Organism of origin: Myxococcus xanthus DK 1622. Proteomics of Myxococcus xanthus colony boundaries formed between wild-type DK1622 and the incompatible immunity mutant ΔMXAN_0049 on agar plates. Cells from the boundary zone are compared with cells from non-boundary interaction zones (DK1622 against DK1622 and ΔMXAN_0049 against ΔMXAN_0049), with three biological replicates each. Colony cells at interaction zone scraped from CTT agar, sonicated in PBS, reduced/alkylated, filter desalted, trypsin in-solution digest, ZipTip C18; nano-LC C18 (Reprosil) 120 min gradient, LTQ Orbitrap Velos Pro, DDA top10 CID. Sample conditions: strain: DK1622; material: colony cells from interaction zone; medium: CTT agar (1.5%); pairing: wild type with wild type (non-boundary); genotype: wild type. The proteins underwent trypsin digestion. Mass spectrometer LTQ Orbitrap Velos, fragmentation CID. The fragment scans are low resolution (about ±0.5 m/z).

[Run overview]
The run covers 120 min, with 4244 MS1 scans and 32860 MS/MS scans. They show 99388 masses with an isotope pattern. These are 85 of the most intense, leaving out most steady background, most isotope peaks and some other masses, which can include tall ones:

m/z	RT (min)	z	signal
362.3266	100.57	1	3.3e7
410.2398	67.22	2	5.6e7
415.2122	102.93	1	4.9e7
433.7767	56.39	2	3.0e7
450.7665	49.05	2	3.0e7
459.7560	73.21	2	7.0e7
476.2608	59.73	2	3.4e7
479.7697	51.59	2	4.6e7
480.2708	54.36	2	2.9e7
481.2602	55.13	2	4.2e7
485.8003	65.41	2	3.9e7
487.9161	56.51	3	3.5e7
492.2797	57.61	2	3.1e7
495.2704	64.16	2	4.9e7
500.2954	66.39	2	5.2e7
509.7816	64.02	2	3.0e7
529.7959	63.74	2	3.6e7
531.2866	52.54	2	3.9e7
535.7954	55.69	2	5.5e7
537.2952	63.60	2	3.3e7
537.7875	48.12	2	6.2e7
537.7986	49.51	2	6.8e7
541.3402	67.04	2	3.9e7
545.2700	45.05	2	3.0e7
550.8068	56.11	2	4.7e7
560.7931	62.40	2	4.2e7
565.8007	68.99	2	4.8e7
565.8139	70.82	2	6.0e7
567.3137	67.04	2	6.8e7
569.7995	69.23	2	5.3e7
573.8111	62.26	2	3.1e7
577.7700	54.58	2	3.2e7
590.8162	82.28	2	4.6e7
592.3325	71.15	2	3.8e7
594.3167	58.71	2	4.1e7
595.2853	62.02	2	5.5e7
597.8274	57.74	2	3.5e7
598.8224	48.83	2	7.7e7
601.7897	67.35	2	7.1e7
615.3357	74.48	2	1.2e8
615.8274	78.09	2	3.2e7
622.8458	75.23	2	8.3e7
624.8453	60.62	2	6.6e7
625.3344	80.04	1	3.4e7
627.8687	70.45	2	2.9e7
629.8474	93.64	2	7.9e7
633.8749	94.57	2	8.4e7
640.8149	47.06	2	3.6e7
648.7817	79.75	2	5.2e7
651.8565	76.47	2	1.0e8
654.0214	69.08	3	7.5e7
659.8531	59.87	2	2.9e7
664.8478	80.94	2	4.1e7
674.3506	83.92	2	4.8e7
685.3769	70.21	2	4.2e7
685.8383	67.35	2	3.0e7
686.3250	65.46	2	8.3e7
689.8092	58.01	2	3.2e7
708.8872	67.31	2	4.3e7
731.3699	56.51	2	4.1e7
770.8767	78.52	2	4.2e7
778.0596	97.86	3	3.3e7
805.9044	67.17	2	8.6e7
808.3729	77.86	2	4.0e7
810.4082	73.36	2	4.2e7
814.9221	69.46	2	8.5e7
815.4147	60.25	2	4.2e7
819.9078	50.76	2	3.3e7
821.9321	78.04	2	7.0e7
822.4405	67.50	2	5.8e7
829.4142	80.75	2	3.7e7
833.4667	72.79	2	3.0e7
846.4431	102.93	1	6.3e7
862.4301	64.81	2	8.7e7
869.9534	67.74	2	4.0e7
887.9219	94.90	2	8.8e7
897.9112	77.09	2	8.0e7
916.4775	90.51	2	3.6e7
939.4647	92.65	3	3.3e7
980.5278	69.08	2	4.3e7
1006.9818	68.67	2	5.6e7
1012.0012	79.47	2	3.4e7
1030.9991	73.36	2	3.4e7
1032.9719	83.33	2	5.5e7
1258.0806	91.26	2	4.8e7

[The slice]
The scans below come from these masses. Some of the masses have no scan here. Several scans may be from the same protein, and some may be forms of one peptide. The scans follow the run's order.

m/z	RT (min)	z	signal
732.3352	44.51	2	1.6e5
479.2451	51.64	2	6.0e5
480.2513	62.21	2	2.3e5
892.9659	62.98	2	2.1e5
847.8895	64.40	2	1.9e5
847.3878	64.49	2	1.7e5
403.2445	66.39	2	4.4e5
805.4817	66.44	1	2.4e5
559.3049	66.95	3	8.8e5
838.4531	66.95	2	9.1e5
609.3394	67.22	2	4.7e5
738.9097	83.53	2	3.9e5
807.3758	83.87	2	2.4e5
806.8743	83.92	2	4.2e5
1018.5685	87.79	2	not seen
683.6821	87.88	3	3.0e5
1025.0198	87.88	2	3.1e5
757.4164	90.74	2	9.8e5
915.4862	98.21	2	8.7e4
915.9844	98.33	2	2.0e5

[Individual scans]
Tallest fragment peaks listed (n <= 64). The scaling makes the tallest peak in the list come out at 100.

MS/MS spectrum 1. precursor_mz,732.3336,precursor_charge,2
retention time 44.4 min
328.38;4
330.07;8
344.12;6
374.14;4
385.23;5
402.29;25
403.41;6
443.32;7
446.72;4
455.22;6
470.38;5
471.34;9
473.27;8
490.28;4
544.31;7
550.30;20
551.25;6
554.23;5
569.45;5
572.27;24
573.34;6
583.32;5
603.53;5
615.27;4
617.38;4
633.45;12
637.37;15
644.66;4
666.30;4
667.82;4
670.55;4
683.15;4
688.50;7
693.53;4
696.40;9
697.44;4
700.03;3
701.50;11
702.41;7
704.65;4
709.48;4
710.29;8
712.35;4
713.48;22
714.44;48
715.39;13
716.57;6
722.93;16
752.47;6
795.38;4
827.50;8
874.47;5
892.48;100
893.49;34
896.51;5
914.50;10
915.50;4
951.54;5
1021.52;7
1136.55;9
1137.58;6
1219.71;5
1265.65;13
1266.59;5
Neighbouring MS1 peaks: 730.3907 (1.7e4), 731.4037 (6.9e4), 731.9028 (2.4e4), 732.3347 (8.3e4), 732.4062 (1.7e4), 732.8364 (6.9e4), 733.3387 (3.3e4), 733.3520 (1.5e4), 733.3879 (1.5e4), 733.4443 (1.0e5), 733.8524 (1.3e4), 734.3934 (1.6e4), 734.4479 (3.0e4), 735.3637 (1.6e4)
Explained peaks: y4 (550.30); y5 +S (637.37); y7 +GT (795.38); y8 +P (892.48); y9 +E (1021.52); y10 +D (1136.55); y11 +E (1265.65); y11(2+) (633.45); b3 +VVE (328.38); b4 +D (443.32); b5 +E (572.27); b8 +PGT (827.50); b9 +S (914.50); y8-18 (874.47); b5-18 (554.23); b9-18 (896.51); a5 (544.31); y4 M+1 (551.25); b5 M+1 (573.34); y8 M+1 (893.49); b9 M+1 (915.50); y10 M+1 (1137.58); y11 M+1 (1266.59)
Best match: VVEDEPGTSPYDR (confident, 99%)

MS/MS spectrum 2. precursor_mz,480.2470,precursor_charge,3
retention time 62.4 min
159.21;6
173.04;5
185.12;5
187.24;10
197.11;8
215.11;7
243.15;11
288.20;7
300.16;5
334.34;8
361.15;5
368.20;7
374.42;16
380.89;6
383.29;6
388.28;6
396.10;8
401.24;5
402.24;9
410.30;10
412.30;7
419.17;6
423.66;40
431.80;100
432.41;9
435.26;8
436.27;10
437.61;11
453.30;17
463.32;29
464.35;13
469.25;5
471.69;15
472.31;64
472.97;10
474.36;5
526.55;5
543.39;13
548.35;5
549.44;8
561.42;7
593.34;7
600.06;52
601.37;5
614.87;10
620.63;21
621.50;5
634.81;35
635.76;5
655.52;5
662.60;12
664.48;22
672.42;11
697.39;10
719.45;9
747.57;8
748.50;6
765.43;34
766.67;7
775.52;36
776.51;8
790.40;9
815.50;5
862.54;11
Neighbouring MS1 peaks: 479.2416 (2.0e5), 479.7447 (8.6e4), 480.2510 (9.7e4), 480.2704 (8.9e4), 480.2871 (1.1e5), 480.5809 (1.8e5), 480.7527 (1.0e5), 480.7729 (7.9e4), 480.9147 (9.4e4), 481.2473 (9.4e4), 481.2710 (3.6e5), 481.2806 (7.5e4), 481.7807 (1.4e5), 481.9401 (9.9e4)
Explained peaks: none
Best match: no peptide assigned

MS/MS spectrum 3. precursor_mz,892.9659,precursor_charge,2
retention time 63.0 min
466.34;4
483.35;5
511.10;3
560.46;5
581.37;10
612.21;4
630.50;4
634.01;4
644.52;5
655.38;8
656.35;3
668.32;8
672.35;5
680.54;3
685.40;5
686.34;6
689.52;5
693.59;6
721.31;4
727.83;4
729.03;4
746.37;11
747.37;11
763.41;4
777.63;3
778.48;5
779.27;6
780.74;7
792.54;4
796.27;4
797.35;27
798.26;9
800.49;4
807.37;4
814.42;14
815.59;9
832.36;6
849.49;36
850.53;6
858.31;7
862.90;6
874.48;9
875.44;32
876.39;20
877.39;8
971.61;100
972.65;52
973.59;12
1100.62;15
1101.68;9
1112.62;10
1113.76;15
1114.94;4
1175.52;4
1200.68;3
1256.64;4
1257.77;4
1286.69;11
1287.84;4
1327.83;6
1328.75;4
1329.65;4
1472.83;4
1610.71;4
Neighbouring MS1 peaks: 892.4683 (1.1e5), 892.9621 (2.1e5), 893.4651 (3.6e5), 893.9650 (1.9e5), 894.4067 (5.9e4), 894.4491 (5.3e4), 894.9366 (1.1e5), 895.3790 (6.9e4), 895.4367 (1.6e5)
Explained peaks: y5 (581.37); y6 +V (680.54); y7 +P (777.63); y8 +P (874.48); y9 +P (971.61); y10 +E (1100.62); y11 +W (1286.69); y14(2+) +QGQ (800.49); b6 (685.40); b7 +E (814.42); b15 (1610.71); b6-17 (668.32); b7-18 (796.27); b7-17 (797.35); b7-17 M+1 (798.26); b7 M+1 (815.59); y9 M+1 (972.65); y10 M+1 (1101.68); y11 M+1 (1287.84)
Best match: NAQGQWEPPPVGHVIR (confident, 99%)

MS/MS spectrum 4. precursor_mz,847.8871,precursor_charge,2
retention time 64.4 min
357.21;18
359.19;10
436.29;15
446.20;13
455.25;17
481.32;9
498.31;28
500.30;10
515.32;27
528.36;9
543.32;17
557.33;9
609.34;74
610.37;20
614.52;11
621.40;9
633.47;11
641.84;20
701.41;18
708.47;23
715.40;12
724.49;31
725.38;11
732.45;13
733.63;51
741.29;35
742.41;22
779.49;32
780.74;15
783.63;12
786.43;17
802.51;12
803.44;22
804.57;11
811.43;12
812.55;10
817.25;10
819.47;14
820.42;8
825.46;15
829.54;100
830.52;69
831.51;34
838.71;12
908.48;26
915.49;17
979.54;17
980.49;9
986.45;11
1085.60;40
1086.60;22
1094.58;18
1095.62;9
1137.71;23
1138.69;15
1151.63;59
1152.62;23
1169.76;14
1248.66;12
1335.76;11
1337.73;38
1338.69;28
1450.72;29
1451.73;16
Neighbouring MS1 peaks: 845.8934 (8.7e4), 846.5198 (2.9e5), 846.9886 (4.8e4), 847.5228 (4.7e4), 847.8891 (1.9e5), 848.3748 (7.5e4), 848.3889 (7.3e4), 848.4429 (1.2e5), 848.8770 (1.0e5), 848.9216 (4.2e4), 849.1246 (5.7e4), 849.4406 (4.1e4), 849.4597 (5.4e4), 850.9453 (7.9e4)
Explained peaks: y3 +DPK (359.19); y4 +S (446.20); y5 +Y (609.34); y6 +V (708.47); y7 +A (779.49); y8 +E (908.48); y9 +A (979.54); y10 +D (1094.58); y11 +G (1151.63); y12 +W (1337.73); y13(2+) +Q (733.63); b3 +VEQ (357.21); b4 +W (543.32); b6 +GD (715.40); b7 +A (786.43); b8 +E (915.49); b9 +A (986.45); b10 +V (1085.60); b11 +Y (1248.66); b12 +S (1335.76); b13 +D (1450.72); y13-18(2+) (724.49); a4 (515.32); parent-18(2+) (838.71); y5 M+1 (610.37); y9 M+1 (980.49); b10 M+1 (1086.60); y10 M+1 (1095.62); y11 M+1 (1152.62); y12 M+1 (1338.69); b13 M+1 (1451.73)
Best match: VEQWGDAEAVYSDPK with an M+1 precursor (confident, 99%)

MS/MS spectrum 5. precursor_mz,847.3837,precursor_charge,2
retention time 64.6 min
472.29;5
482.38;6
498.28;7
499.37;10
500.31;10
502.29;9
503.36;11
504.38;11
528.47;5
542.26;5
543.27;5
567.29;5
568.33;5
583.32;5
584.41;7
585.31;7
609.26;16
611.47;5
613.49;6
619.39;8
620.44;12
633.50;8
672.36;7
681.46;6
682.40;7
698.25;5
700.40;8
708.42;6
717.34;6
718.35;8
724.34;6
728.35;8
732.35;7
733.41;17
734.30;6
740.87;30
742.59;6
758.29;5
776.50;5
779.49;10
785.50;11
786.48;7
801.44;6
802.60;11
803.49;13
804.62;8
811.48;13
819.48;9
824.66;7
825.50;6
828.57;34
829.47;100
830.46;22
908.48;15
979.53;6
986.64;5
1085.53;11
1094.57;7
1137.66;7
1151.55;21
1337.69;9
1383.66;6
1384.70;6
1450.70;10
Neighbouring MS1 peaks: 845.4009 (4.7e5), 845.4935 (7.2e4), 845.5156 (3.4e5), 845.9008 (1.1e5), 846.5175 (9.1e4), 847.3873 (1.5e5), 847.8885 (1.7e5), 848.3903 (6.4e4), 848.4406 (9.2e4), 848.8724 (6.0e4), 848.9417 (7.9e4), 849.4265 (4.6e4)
Explained peaks: y5 (609.26); y6 +V (708.42); y7 +A (779.49); y8 +E (908.48); y9 +A (979.53); y10 +D (1094.57); y11 +G (1151.55); y12 +W (1337.69); y13(2+) +Q (733.41); b4 (543.27); b10 (1085.53); b13 +YSD (1450.70); b5-17 (583.32); b6-17 (698.25)
Best match: VEQWGDAEAVYSDPK (confident, 99%)

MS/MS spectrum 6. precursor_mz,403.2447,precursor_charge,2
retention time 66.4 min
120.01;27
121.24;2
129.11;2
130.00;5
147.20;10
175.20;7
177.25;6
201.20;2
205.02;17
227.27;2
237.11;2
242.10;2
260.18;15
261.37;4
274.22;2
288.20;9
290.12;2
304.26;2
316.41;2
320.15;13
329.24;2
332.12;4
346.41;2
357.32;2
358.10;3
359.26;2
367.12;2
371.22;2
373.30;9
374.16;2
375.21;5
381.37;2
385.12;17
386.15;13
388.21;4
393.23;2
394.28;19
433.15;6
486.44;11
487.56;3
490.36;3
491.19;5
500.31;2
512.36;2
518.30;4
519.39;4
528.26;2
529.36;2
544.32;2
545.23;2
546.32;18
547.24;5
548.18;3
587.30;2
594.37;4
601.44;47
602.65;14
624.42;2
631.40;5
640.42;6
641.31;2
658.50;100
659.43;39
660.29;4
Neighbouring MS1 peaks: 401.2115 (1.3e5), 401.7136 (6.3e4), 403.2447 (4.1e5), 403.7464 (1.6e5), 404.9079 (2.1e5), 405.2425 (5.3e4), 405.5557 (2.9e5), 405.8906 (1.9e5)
Explained peaks: y1 +K (147.20); y2 +I (260.18); y3 +I (373.30); y4 +L (486.44); y5 +D (601.44); y6 +G (658.50); b2 +FG (205.02); b3 +D (320.15); b4 +L (433.15); b5 +I (546.32); y6-18 (640.42); b5-18 (528.26); a5 (518.30); a6 (631.40); parent-18(2+) (394.28); y3 M+1 (374.16); y4 M+1 (487.56); b5 M+1 (547.24)
Best match: FGDLIIK (probable, 95%)

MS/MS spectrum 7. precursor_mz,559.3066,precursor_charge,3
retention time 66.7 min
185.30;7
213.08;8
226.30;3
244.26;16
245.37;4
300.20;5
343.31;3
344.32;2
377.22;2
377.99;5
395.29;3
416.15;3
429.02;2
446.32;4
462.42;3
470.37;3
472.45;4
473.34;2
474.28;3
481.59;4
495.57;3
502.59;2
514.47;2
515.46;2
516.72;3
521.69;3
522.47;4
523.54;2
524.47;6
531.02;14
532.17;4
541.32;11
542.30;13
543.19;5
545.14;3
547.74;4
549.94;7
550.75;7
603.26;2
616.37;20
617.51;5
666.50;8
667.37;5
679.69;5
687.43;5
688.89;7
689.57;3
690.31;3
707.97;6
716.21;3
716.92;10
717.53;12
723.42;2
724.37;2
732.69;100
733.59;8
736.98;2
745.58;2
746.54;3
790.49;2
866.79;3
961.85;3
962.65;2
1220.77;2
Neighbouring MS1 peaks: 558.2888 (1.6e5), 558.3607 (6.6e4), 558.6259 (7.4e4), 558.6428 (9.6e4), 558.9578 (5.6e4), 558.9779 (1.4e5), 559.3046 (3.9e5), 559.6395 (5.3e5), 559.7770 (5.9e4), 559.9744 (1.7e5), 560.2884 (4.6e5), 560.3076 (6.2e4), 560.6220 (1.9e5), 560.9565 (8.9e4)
Explained peaks: y2 +PK (244.26); y4 +ID (472.45); y6 +GS (616.37); y7 +A (687.43); y14(2+) (688.89); y15(2+) +S (732.69); b2 +LV (213.08); b3 +S (300.20); b11(2+) (531.02); b15(2+) (716.92); y5-18 (541.32); y5-17 (542.30); y5-17 M+1 (543.19); y6 M+1 (617.51)
Best match: LVSPGHVADLAGSIDPK (confident, 99%)

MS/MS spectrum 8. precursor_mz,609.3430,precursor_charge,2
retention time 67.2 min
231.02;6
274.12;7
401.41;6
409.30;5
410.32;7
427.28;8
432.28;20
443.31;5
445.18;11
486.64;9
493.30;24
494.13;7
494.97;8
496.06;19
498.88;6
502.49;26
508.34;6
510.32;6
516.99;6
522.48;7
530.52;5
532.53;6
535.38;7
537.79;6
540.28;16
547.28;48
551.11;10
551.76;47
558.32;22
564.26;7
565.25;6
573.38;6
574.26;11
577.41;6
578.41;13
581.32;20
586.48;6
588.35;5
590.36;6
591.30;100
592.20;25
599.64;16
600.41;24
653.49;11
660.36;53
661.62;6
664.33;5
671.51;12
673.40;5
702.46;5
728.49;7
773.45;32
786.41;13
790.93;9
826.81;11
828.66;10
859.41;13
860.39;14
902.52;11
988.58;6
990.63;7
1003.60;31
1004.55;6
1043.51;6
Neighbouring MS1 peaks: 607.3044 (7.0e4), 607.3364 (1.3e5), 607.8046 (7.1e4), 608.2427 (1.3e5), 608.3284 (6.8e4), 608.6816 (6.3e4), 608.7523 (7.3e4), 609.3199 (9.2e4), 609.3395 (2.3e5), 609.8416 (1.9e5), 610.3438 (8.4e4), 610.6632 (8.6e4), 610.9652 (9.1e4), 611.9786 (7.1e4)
Explained peaks: y4 (432.28); y5 +D (547.28); y6 +L (660.36); y7 +L (773.45); y8 +E (902.52); y9 +T (1003.60); y9(2+) (502.49); b4 (445.18); b5 +L (558.32); b6 +L (671.51); b7 +D (786.41); b10 +SAV (1043.51); y9-18(2+) (493.30); b4-18 (427.28); b5-18 (540.28); b6-18 (653.49); parent-18(2+) (600.41); y9 M+1 (1004.55)
Best match: LTTELLDSAVR (confident, 99%)

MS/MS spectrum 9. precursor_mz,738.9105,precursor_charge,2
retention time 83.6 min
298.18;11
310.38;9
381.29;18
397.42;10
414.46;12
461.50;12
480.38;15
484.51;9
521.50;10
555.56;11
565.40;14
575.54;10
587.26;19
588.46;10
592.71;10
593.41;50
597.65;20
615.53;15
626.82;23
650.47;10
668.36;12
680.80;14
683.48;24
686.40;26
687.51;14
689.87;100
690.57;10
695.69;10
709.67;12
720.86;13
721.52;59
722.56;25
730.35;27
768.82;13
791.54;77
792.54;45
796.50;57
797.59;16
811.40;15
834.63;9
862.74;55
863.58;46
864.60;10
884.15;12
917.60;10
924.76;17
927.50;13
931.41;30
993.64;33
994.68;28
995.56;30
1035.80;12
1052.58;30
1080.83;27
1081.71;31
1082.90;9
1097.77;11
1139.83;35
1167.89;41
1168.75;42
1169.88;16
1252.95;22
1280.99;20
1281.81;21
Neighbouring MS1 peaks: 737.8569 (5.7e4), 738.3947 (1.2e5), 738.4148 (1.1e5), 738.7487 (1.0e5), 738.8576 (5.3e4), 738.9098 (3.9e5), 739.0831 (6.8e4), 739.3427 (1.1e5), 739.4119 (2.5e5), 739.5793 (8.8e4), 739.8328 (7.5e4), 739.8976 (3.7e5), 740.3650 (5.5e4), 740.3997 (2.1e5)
Explained peaks: y3 +FSK (381.29); y4 +V (480.38); y5 +L (593.41); y7 +PT (791.54); y8 +A (862.74); y9 +M (993.64); y13(2+) (689.87); b3 +VPL (310.38); b4 +S (397.42); b5 +S (484.51); b6 +M (615.53); b7 +A (686.40); b7-18 (668.36); y5-18 or y11-18(2+) (575.54); b7 M+1 (687.51); y7 M+1 (792.54)
Best match: VPLSSMAPTLVFSK (confident, 99%)

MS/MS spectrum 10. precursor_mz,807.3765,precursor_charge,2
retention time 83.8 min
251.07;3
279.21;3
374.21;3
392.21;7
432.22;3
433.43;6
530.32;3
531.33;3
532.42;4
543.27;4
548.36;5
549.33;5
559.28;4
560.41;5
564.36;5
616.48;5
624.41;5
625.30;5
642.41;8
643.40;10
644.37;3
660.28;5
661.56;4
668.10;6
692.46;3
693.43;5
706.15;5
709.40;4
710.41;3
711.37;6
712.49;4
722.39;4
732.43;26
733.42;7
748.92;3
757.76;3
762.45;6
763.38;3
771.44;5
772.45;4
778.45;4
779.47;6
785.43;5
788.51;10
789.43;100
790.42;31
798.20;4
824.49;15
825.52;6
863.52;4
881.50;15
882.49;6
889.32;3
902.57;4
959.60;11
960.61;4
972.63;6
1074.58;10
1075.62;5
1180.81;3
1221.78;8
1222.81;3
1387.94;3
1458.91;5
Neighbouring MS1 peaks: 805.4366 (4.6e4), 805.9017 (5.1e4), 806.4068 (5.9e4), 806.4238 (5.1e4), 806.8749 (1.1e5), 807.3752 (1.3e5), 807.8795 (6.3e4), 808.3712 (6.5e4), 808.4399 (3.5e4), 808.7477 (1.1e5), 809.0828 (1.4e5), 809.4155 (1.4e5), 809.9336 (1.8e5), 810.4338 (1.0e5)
Explained peaks: y4 (433.43); y5 +M (564.36); y7 +PA (732.43); y8 +G (789.43); y9 +I (902.57); y10 +G (959.60); y11 +D (1074.58); y12 +F (1221.78); y13(2+) +I (668.10); b2 +DY (279.21); b3 +I (392.21); b6 +FDG (711.37); b7 +I (824.49); b8 +G (881.50); y8-18 (771.44); b3-18 (374.21); b6-18 (693.43); b8-18 (863.52); y7 M+1 (733.42); y8 M+1 (790.42); b7 M+1 (825.52); b8 M+1 (882.49); y11 M+1 (1075.62); y12 M+1 (1222.81)
Best match: DYIFDGIGPAMNSGR with an M+1 precursor (confident, 99%)

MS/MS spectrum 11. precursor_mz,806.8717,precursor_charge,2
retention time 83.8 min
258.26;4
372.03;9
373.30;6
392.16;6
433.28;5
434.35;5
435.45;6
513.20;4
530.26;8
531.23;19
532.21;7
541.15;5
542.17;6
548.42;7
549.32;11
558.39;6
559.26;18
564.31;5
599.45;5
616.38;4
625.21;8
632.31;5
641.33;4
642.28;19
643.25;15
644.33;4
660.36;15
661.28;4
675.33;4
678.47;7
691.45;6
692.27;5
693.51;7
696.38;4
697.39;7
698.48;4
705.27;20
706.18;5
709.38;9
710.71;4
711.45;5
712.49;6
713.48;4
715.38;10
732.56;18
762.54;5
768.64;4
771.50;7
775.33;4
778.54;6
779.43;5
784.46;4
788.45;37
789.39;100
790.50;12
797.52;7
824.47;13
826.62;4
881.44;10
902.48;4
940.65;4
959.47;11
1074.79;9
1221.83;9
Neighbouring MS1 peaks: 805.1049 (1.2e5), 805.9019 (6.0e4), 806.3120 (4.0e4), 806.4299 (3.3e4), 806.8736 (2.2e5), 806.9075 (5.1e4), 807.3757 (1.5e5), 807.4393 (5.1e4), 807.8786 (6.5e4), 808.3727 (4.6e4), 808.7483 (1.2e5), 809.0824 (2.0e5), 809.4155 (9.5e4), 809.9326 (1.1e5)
Explained peaks: y4 (433.28); y5 +M (564.31); y7 +PA (732.56); y8 +G (789.39); y9 +I (902.48); y10 +G (959.47); y11 +D (1074.79); y12 +F (1221.83); b3 +DYI (392.16); b6 +FDG (711.45); b7 +I (824.47); b8 +G (881.44); y7-17 (715.38); y8-18 (771.50); b6-18 (693.51); y8 M+1 (790.50)
Best match: DYIFDGIGPAMNSGR (confident, 99%)

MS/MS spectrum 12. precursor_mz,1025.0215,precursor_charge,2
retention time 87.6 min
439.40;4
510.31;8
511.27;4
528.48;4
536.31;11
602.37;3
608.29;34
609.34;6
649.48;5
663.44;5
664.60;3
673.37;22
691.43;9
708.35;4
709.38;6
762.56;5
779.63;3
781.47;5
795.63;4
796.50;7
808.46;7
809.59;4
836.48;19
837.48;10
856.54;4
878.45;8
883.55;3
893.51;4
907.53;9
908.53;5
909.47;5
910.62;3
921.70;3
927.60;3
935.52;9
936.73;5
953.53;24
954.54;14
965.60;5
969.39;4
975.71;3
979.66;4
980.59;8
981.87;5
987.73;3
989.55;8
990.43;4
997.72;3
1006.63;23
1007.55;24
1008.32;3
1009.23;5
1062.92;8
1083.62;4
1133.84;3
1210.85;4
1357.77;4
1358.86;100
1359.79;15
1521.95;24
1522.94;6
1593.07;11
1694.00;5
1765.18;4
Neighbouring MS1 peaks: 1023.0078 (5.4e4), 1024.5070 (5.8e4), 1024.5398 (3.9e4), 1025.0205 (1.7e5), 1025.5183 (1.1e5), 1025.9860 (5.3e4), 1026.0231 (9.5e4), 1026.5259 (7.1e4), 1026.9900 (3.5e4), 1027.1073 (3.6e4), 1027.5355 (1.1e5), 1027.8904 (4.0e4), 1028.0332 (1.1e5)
Explained peaks: y5 (649.48); y6 +L (762.56); y9 +AAA (975.71); y10 +S (1062.92); y11 +A (1133.84); y13 +PQ (1358.86); y14 +Y (1521.95); y15 +A (1593.07); y16 +T (1694.00); y17 +A (1765.18); b7 (528.48); b8 +Y (691.43); b11 +PQA (987.73); b6-18 (439.40); b7-18 (510.31); b8-18 (673.37); a8 (663.44); y13 M+1 (1359.79); y14 M+1 (1522.94)
Best match: GGAVATAYPQASAAALEMLEK (confident, 99%)

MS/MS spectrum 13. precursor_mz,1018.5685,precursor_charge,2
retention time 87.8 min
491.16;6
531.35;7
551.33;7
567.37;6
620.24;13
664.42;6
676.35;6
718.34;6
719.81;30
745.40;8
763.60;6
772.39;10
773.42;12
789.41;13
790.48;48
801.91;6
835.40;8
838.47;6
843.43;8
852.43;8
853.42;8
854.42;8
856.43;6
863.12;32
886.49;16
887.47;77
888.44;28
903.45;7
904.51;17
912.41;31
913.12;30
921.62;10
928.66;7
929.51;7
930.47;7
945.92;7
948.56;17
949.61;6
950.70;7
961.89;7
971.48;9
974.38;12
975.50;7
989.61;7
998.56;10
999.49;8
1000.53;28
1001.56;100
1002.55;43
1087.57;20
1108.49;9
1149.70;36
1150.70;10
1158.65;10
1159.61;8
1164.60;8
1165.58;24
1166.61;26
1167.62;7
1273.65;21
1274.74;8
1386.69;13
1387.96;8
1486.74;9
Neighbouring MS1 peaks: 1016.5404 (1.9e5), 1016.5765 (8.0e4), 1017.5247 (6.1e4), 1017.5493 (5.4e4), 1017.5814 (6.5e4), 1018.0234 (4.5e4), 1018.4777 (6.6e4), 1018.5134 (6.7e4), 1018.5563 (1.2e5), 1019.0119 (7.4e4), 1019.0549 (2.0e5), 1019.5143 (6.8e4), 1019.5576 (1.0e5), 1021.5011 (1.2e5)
Explained peaks: y4 (491.16); y5 +E (620.24); y7 +AV (790.48); y8 +P (887.47); y10 +AE (1087.57); y11 +A (1158.65); y12 +D (1273.65); y13 +L (1386.69); y17(2+) (863.12); y18(2+) +V (912.41); b6 (551.33); b8 +VL (763.60); b10 +DA (949.61); b12 +AE (1149.70); y7-18 (772.39); y7-17 (773.42); y9-18 (998.56); b8-18 (745.40); a10 (921.62); y8 M+1 (888.44); b12 M+1 (1150.70); y11 M+1 (1159.61); y12 M+1 (1274.74)
Best match: LVVPAAVLDAAEPAVESTQR (probable, 90%)

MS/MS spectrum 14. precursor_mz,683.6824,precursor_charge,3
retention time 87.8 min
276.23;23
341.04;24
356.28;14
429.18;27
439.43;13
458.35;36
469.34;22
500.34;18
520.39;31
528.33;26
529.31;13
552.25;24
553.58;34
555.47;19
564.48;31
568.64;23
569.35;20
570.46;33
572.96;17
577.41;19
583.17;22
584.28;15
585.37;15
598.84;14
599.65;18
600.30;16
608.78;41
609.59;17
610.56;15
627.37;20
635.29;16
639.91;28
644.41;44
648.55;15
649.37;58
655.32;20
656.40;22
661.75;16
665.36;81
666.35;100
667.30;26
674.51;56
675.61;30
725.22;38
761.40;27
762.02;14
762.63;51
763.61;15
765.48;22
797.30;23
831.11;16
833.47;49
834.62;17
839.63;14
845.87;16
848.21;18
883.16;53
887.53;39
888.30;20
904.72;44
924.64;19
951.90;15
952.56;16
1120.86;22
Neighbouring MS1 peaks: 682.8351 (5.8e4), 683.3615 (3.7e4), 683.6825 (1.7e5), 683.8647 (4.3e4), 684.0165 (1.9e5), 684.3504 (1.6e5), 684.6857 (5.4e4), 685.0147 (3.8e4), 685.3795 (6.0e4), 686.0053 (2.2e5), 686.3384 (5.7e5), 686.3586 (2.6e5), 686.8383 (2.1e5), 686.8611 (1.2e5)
The same neutral mass as scan 12, at another charge and at about the same time. The peaks in common include that scan's b7, y5 and y6.
Explained peaks: y2 +EK (276.23); y4 +ML (520.39); y5 +E (649.37); y6 +L (762.63); y7 +A (833.47); y8 +A (904.72); y14(2+) (761.40); y15(2+) +A (797.30); y17(2+) +AT (883.16); b5 (356.28); b7 +TA (528.33); b14(2+) (608.78); b15(2+) +A (644.41); b17(2+) +LE (765.48); b18(2+) +M (831.11); b19(2+) +L (887.53); b13-18(2+) (564.48); a7 (500.34); y6 M+1 (763.61); y7 M+1 (834.62)
Best match: GGAVATAYPQASAAALEMLEK (confident, 99%)

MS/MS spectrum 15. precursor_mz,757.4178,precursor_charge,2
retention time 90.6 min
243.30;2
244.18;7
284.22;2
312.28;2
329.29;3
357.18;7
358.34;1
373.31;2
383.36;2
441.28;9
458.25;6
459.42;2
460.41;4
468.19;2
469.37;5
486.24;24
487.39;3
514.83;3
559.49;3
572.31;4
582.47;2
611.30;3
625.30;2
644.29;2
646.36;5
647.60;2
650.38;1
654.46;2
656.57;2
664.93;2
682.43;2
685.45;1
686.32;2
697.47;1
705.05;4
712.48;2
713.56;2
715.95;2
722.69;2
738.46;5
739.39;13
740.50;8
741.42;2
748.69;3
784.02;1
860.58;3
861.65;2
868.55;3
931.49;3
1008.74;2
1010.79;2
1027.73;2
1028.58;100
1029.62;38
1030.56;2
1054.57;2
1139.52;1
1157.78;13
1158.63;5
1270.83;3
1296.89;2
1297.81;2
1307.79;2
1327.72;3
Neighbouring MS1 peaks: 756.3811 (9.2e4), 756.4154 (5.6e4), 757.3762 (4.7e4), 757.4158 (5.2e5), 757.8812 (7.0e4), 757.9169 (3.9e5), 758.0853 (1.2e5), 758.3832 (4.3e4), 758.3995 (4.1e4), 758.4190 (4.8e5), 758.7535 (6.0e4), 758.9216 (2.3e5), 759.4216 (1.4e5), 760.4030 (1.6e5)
Explained peaks: y4 (460.41); y5 +V (559.49); y6 +S (646.36); y8 +TL (860.58); y9 +A (931.49); y10 +P (1028.58); y10(2+) (514.83); y11 +E (1157.78); y12 +L (1270.83); y13 +G (1327.72); b2 +WG (244.18); b3 +L (357.18); b4 +E (486.24); b6 +PA (654.46); b8 +TL (868.55); b12 (1296.89); y10-18 (1010.79); a4 (458.25); parent-18(2+) (748.69); b3 M+1 (358.34); b4 M+1 (487.39); y8 M+1 (861.65); y10 M+1 (1029.62); y11 M+1 (1158.63); b12 M+1 (1297.81)
Best match: WGLEPATLSVLEAK (confident, 99%)

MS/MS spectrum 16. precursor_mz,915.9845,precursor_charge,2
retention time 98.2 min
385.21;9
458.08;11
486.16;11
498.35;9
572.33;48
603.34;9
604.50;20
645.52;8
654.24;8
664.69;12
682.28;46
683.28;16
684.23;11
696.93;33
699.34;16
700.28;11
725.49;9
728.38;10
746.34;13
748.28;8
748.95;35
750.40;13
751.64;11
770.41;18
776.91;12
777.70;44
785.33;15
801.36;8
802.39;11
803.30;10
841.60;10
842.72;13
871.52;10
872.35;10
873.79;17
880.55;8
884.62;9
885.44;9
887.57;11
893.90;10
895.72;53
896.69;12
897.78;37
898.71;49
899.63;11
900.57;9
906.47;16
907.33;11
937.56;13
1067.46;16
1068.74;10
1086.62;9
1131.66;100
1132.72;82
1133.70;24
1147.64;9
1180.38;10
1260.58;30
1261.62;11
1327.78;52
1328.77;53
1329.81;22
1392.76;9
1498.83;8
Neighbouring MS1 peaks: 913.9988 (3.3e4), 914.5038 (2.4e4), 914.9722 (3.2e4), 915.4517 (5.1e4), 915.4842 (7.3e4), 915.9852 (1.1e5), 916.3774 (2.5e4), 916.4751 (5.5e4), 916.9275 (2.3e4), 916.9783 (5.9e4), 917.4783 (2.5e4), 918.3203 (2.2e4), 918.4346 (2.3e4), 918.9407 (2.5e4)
Explained peaks: y6 (645.52); y8 +LE (887.57); y10 +PF (1131.66); y12 +PV (1327.78); y12(2+) (664.69); y15(2+) +GPA (776.91); b7 (699.34); b5-17 (486.16); b7-17 (682.28); a6 (572.33); parent-18(2+) (906.47); b7-17 M+1 (683.28); y10 M+1 (1132.72); y12 M+1 (1328.77)
Best match: YNGPAPVPFLEWAAAVK with an M+1 precursor (possible, 55%); else YN[Deamidated]GPAPVPFLEWAAAVK (unlikely, 30%)
Either deamidation, or the instrument picked a heavier isotope.

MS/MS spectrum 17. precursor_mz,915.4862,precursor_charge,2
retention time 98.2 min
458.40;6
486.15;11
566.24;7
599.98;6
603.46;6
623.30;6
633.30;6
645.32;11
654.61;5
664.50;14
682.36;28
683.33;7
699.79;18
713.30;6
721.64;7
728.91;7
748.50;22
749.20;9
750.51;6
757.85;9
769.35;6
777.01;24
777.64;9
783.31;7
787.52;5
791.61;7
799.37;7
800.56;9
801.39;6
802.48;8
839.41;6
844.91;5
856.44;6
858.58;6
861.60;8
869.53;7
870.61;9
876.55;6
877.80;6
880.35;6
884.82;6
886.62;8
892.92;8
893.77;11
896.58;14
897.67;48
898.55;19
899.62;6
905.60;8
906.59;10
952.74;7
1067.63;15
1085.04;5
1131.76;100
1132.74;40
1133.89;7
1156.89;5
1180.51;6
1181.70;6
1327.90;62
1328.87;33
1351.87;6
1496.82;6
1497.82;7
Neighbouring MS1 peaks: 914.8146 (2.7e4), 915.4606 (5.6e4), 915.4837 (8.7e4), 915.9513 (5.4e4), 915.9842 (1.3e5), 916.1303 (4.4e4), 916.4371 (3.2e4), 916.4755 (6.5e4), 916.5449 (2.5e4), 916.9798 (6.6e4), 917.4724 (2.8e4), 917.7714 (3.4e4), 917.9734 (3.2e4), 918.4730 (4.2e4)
Explained peaks: y6 (645.32); y10 (1131.76); y12 +PV (1327.90); y12(2+) (664.50); y14(2+) +PA (748.50); y15(2+) +G (777.01); y8-18 (869.53); y8-17 (870.61); b5-17 (486.15); b7-17 (682.36); b14-17 (1496.82); parent-18(2+) (906.59); b7-17 M+1 (683.33); y10 M+1 (1132.74); y12 M+1 (1328.87); b14-17 M+1 (1497.82)
Best match: YNGPAPVPFLEWAAAVK (likely, 75%); else other (unlikely, 25%)

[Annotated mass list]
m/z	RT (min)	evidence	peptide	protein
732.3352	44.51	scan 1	VVEDEPGTSPYDR	ATPase (Q1D5B7)
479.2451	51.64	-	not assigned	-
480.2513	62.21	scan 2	not assigned	-
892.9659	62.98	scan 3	NAQGQWEPPPVGHVIR	ggt
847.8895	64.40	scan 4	VEQWGDAEAVYSDPK with an M+1 precursor	ggt
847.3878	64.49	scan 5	VEQWGDAEAVYSDPK	ggt
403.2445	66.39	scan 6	FGDLIIK	ATPase (Q1D5B7)
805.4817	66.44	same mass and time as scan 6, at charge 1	FGDLIIK	ATPase (Q1D5B7)
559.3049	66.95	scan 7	LVSPGHVADLAGSIDPK	ggt
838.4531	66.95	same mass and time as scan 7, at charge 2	LVSPGHVADLAGSIDPK	ggt
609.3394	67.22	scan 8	LTTELLDSAVR	ATPase (Q1D5B7)
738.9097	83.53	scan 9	VPLSSMAPTLVFSK	ggt
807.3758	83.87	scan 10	DYIFDGIGPAMNSGR with an M+1 precursor	ATPase (Q1D5B7)
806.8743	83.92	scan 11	DYIFDGIGPAMNSGR	ATPase (Q1D5B7)
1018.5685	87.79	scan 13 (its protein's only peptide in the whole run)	LVVPAAVLDAAEPAVESTQR	Flagellar motor switch protein FliM (Q1D9K8) (rests on one peptide)
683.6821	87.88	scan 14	GGAVATAYPQASAAALEMLEK	ggt
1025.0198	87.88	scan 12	GGAVATAYPQASAAALEMLEK	ggt
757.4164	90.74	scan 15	WGLEPATLSVLEAK	ggt
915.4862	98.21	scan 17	YNGPAPVPFLEWAAAVK (uncertain)	ATPase (Q1D5B7), if the peptide is right
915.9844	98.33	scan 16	YNGPAPVPFLEWAAAVK with an M+1 precursor (uncertain)	ATPase (Q1D5B7)

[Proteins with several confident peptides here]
- Scans 1, 6, 8, 10, 11 and 16: 5 peptides of ATPase (MXAN_3976, Q1D5B7). These scans cover residues 231-247, 265-286, 336-348 and 533-543 of its 562 residues. Scan 17 may belong here too.
- Scans 3, 4, 5, 7, 9, 12, 14 and 15: 6 peptides of Glutathione hydrolase proenzyme (ggt, Q1DCI3). These scans cover residues 46-66, 210-225, 356-372, 476-489, 548-561 and 568-582 of its 602 residues.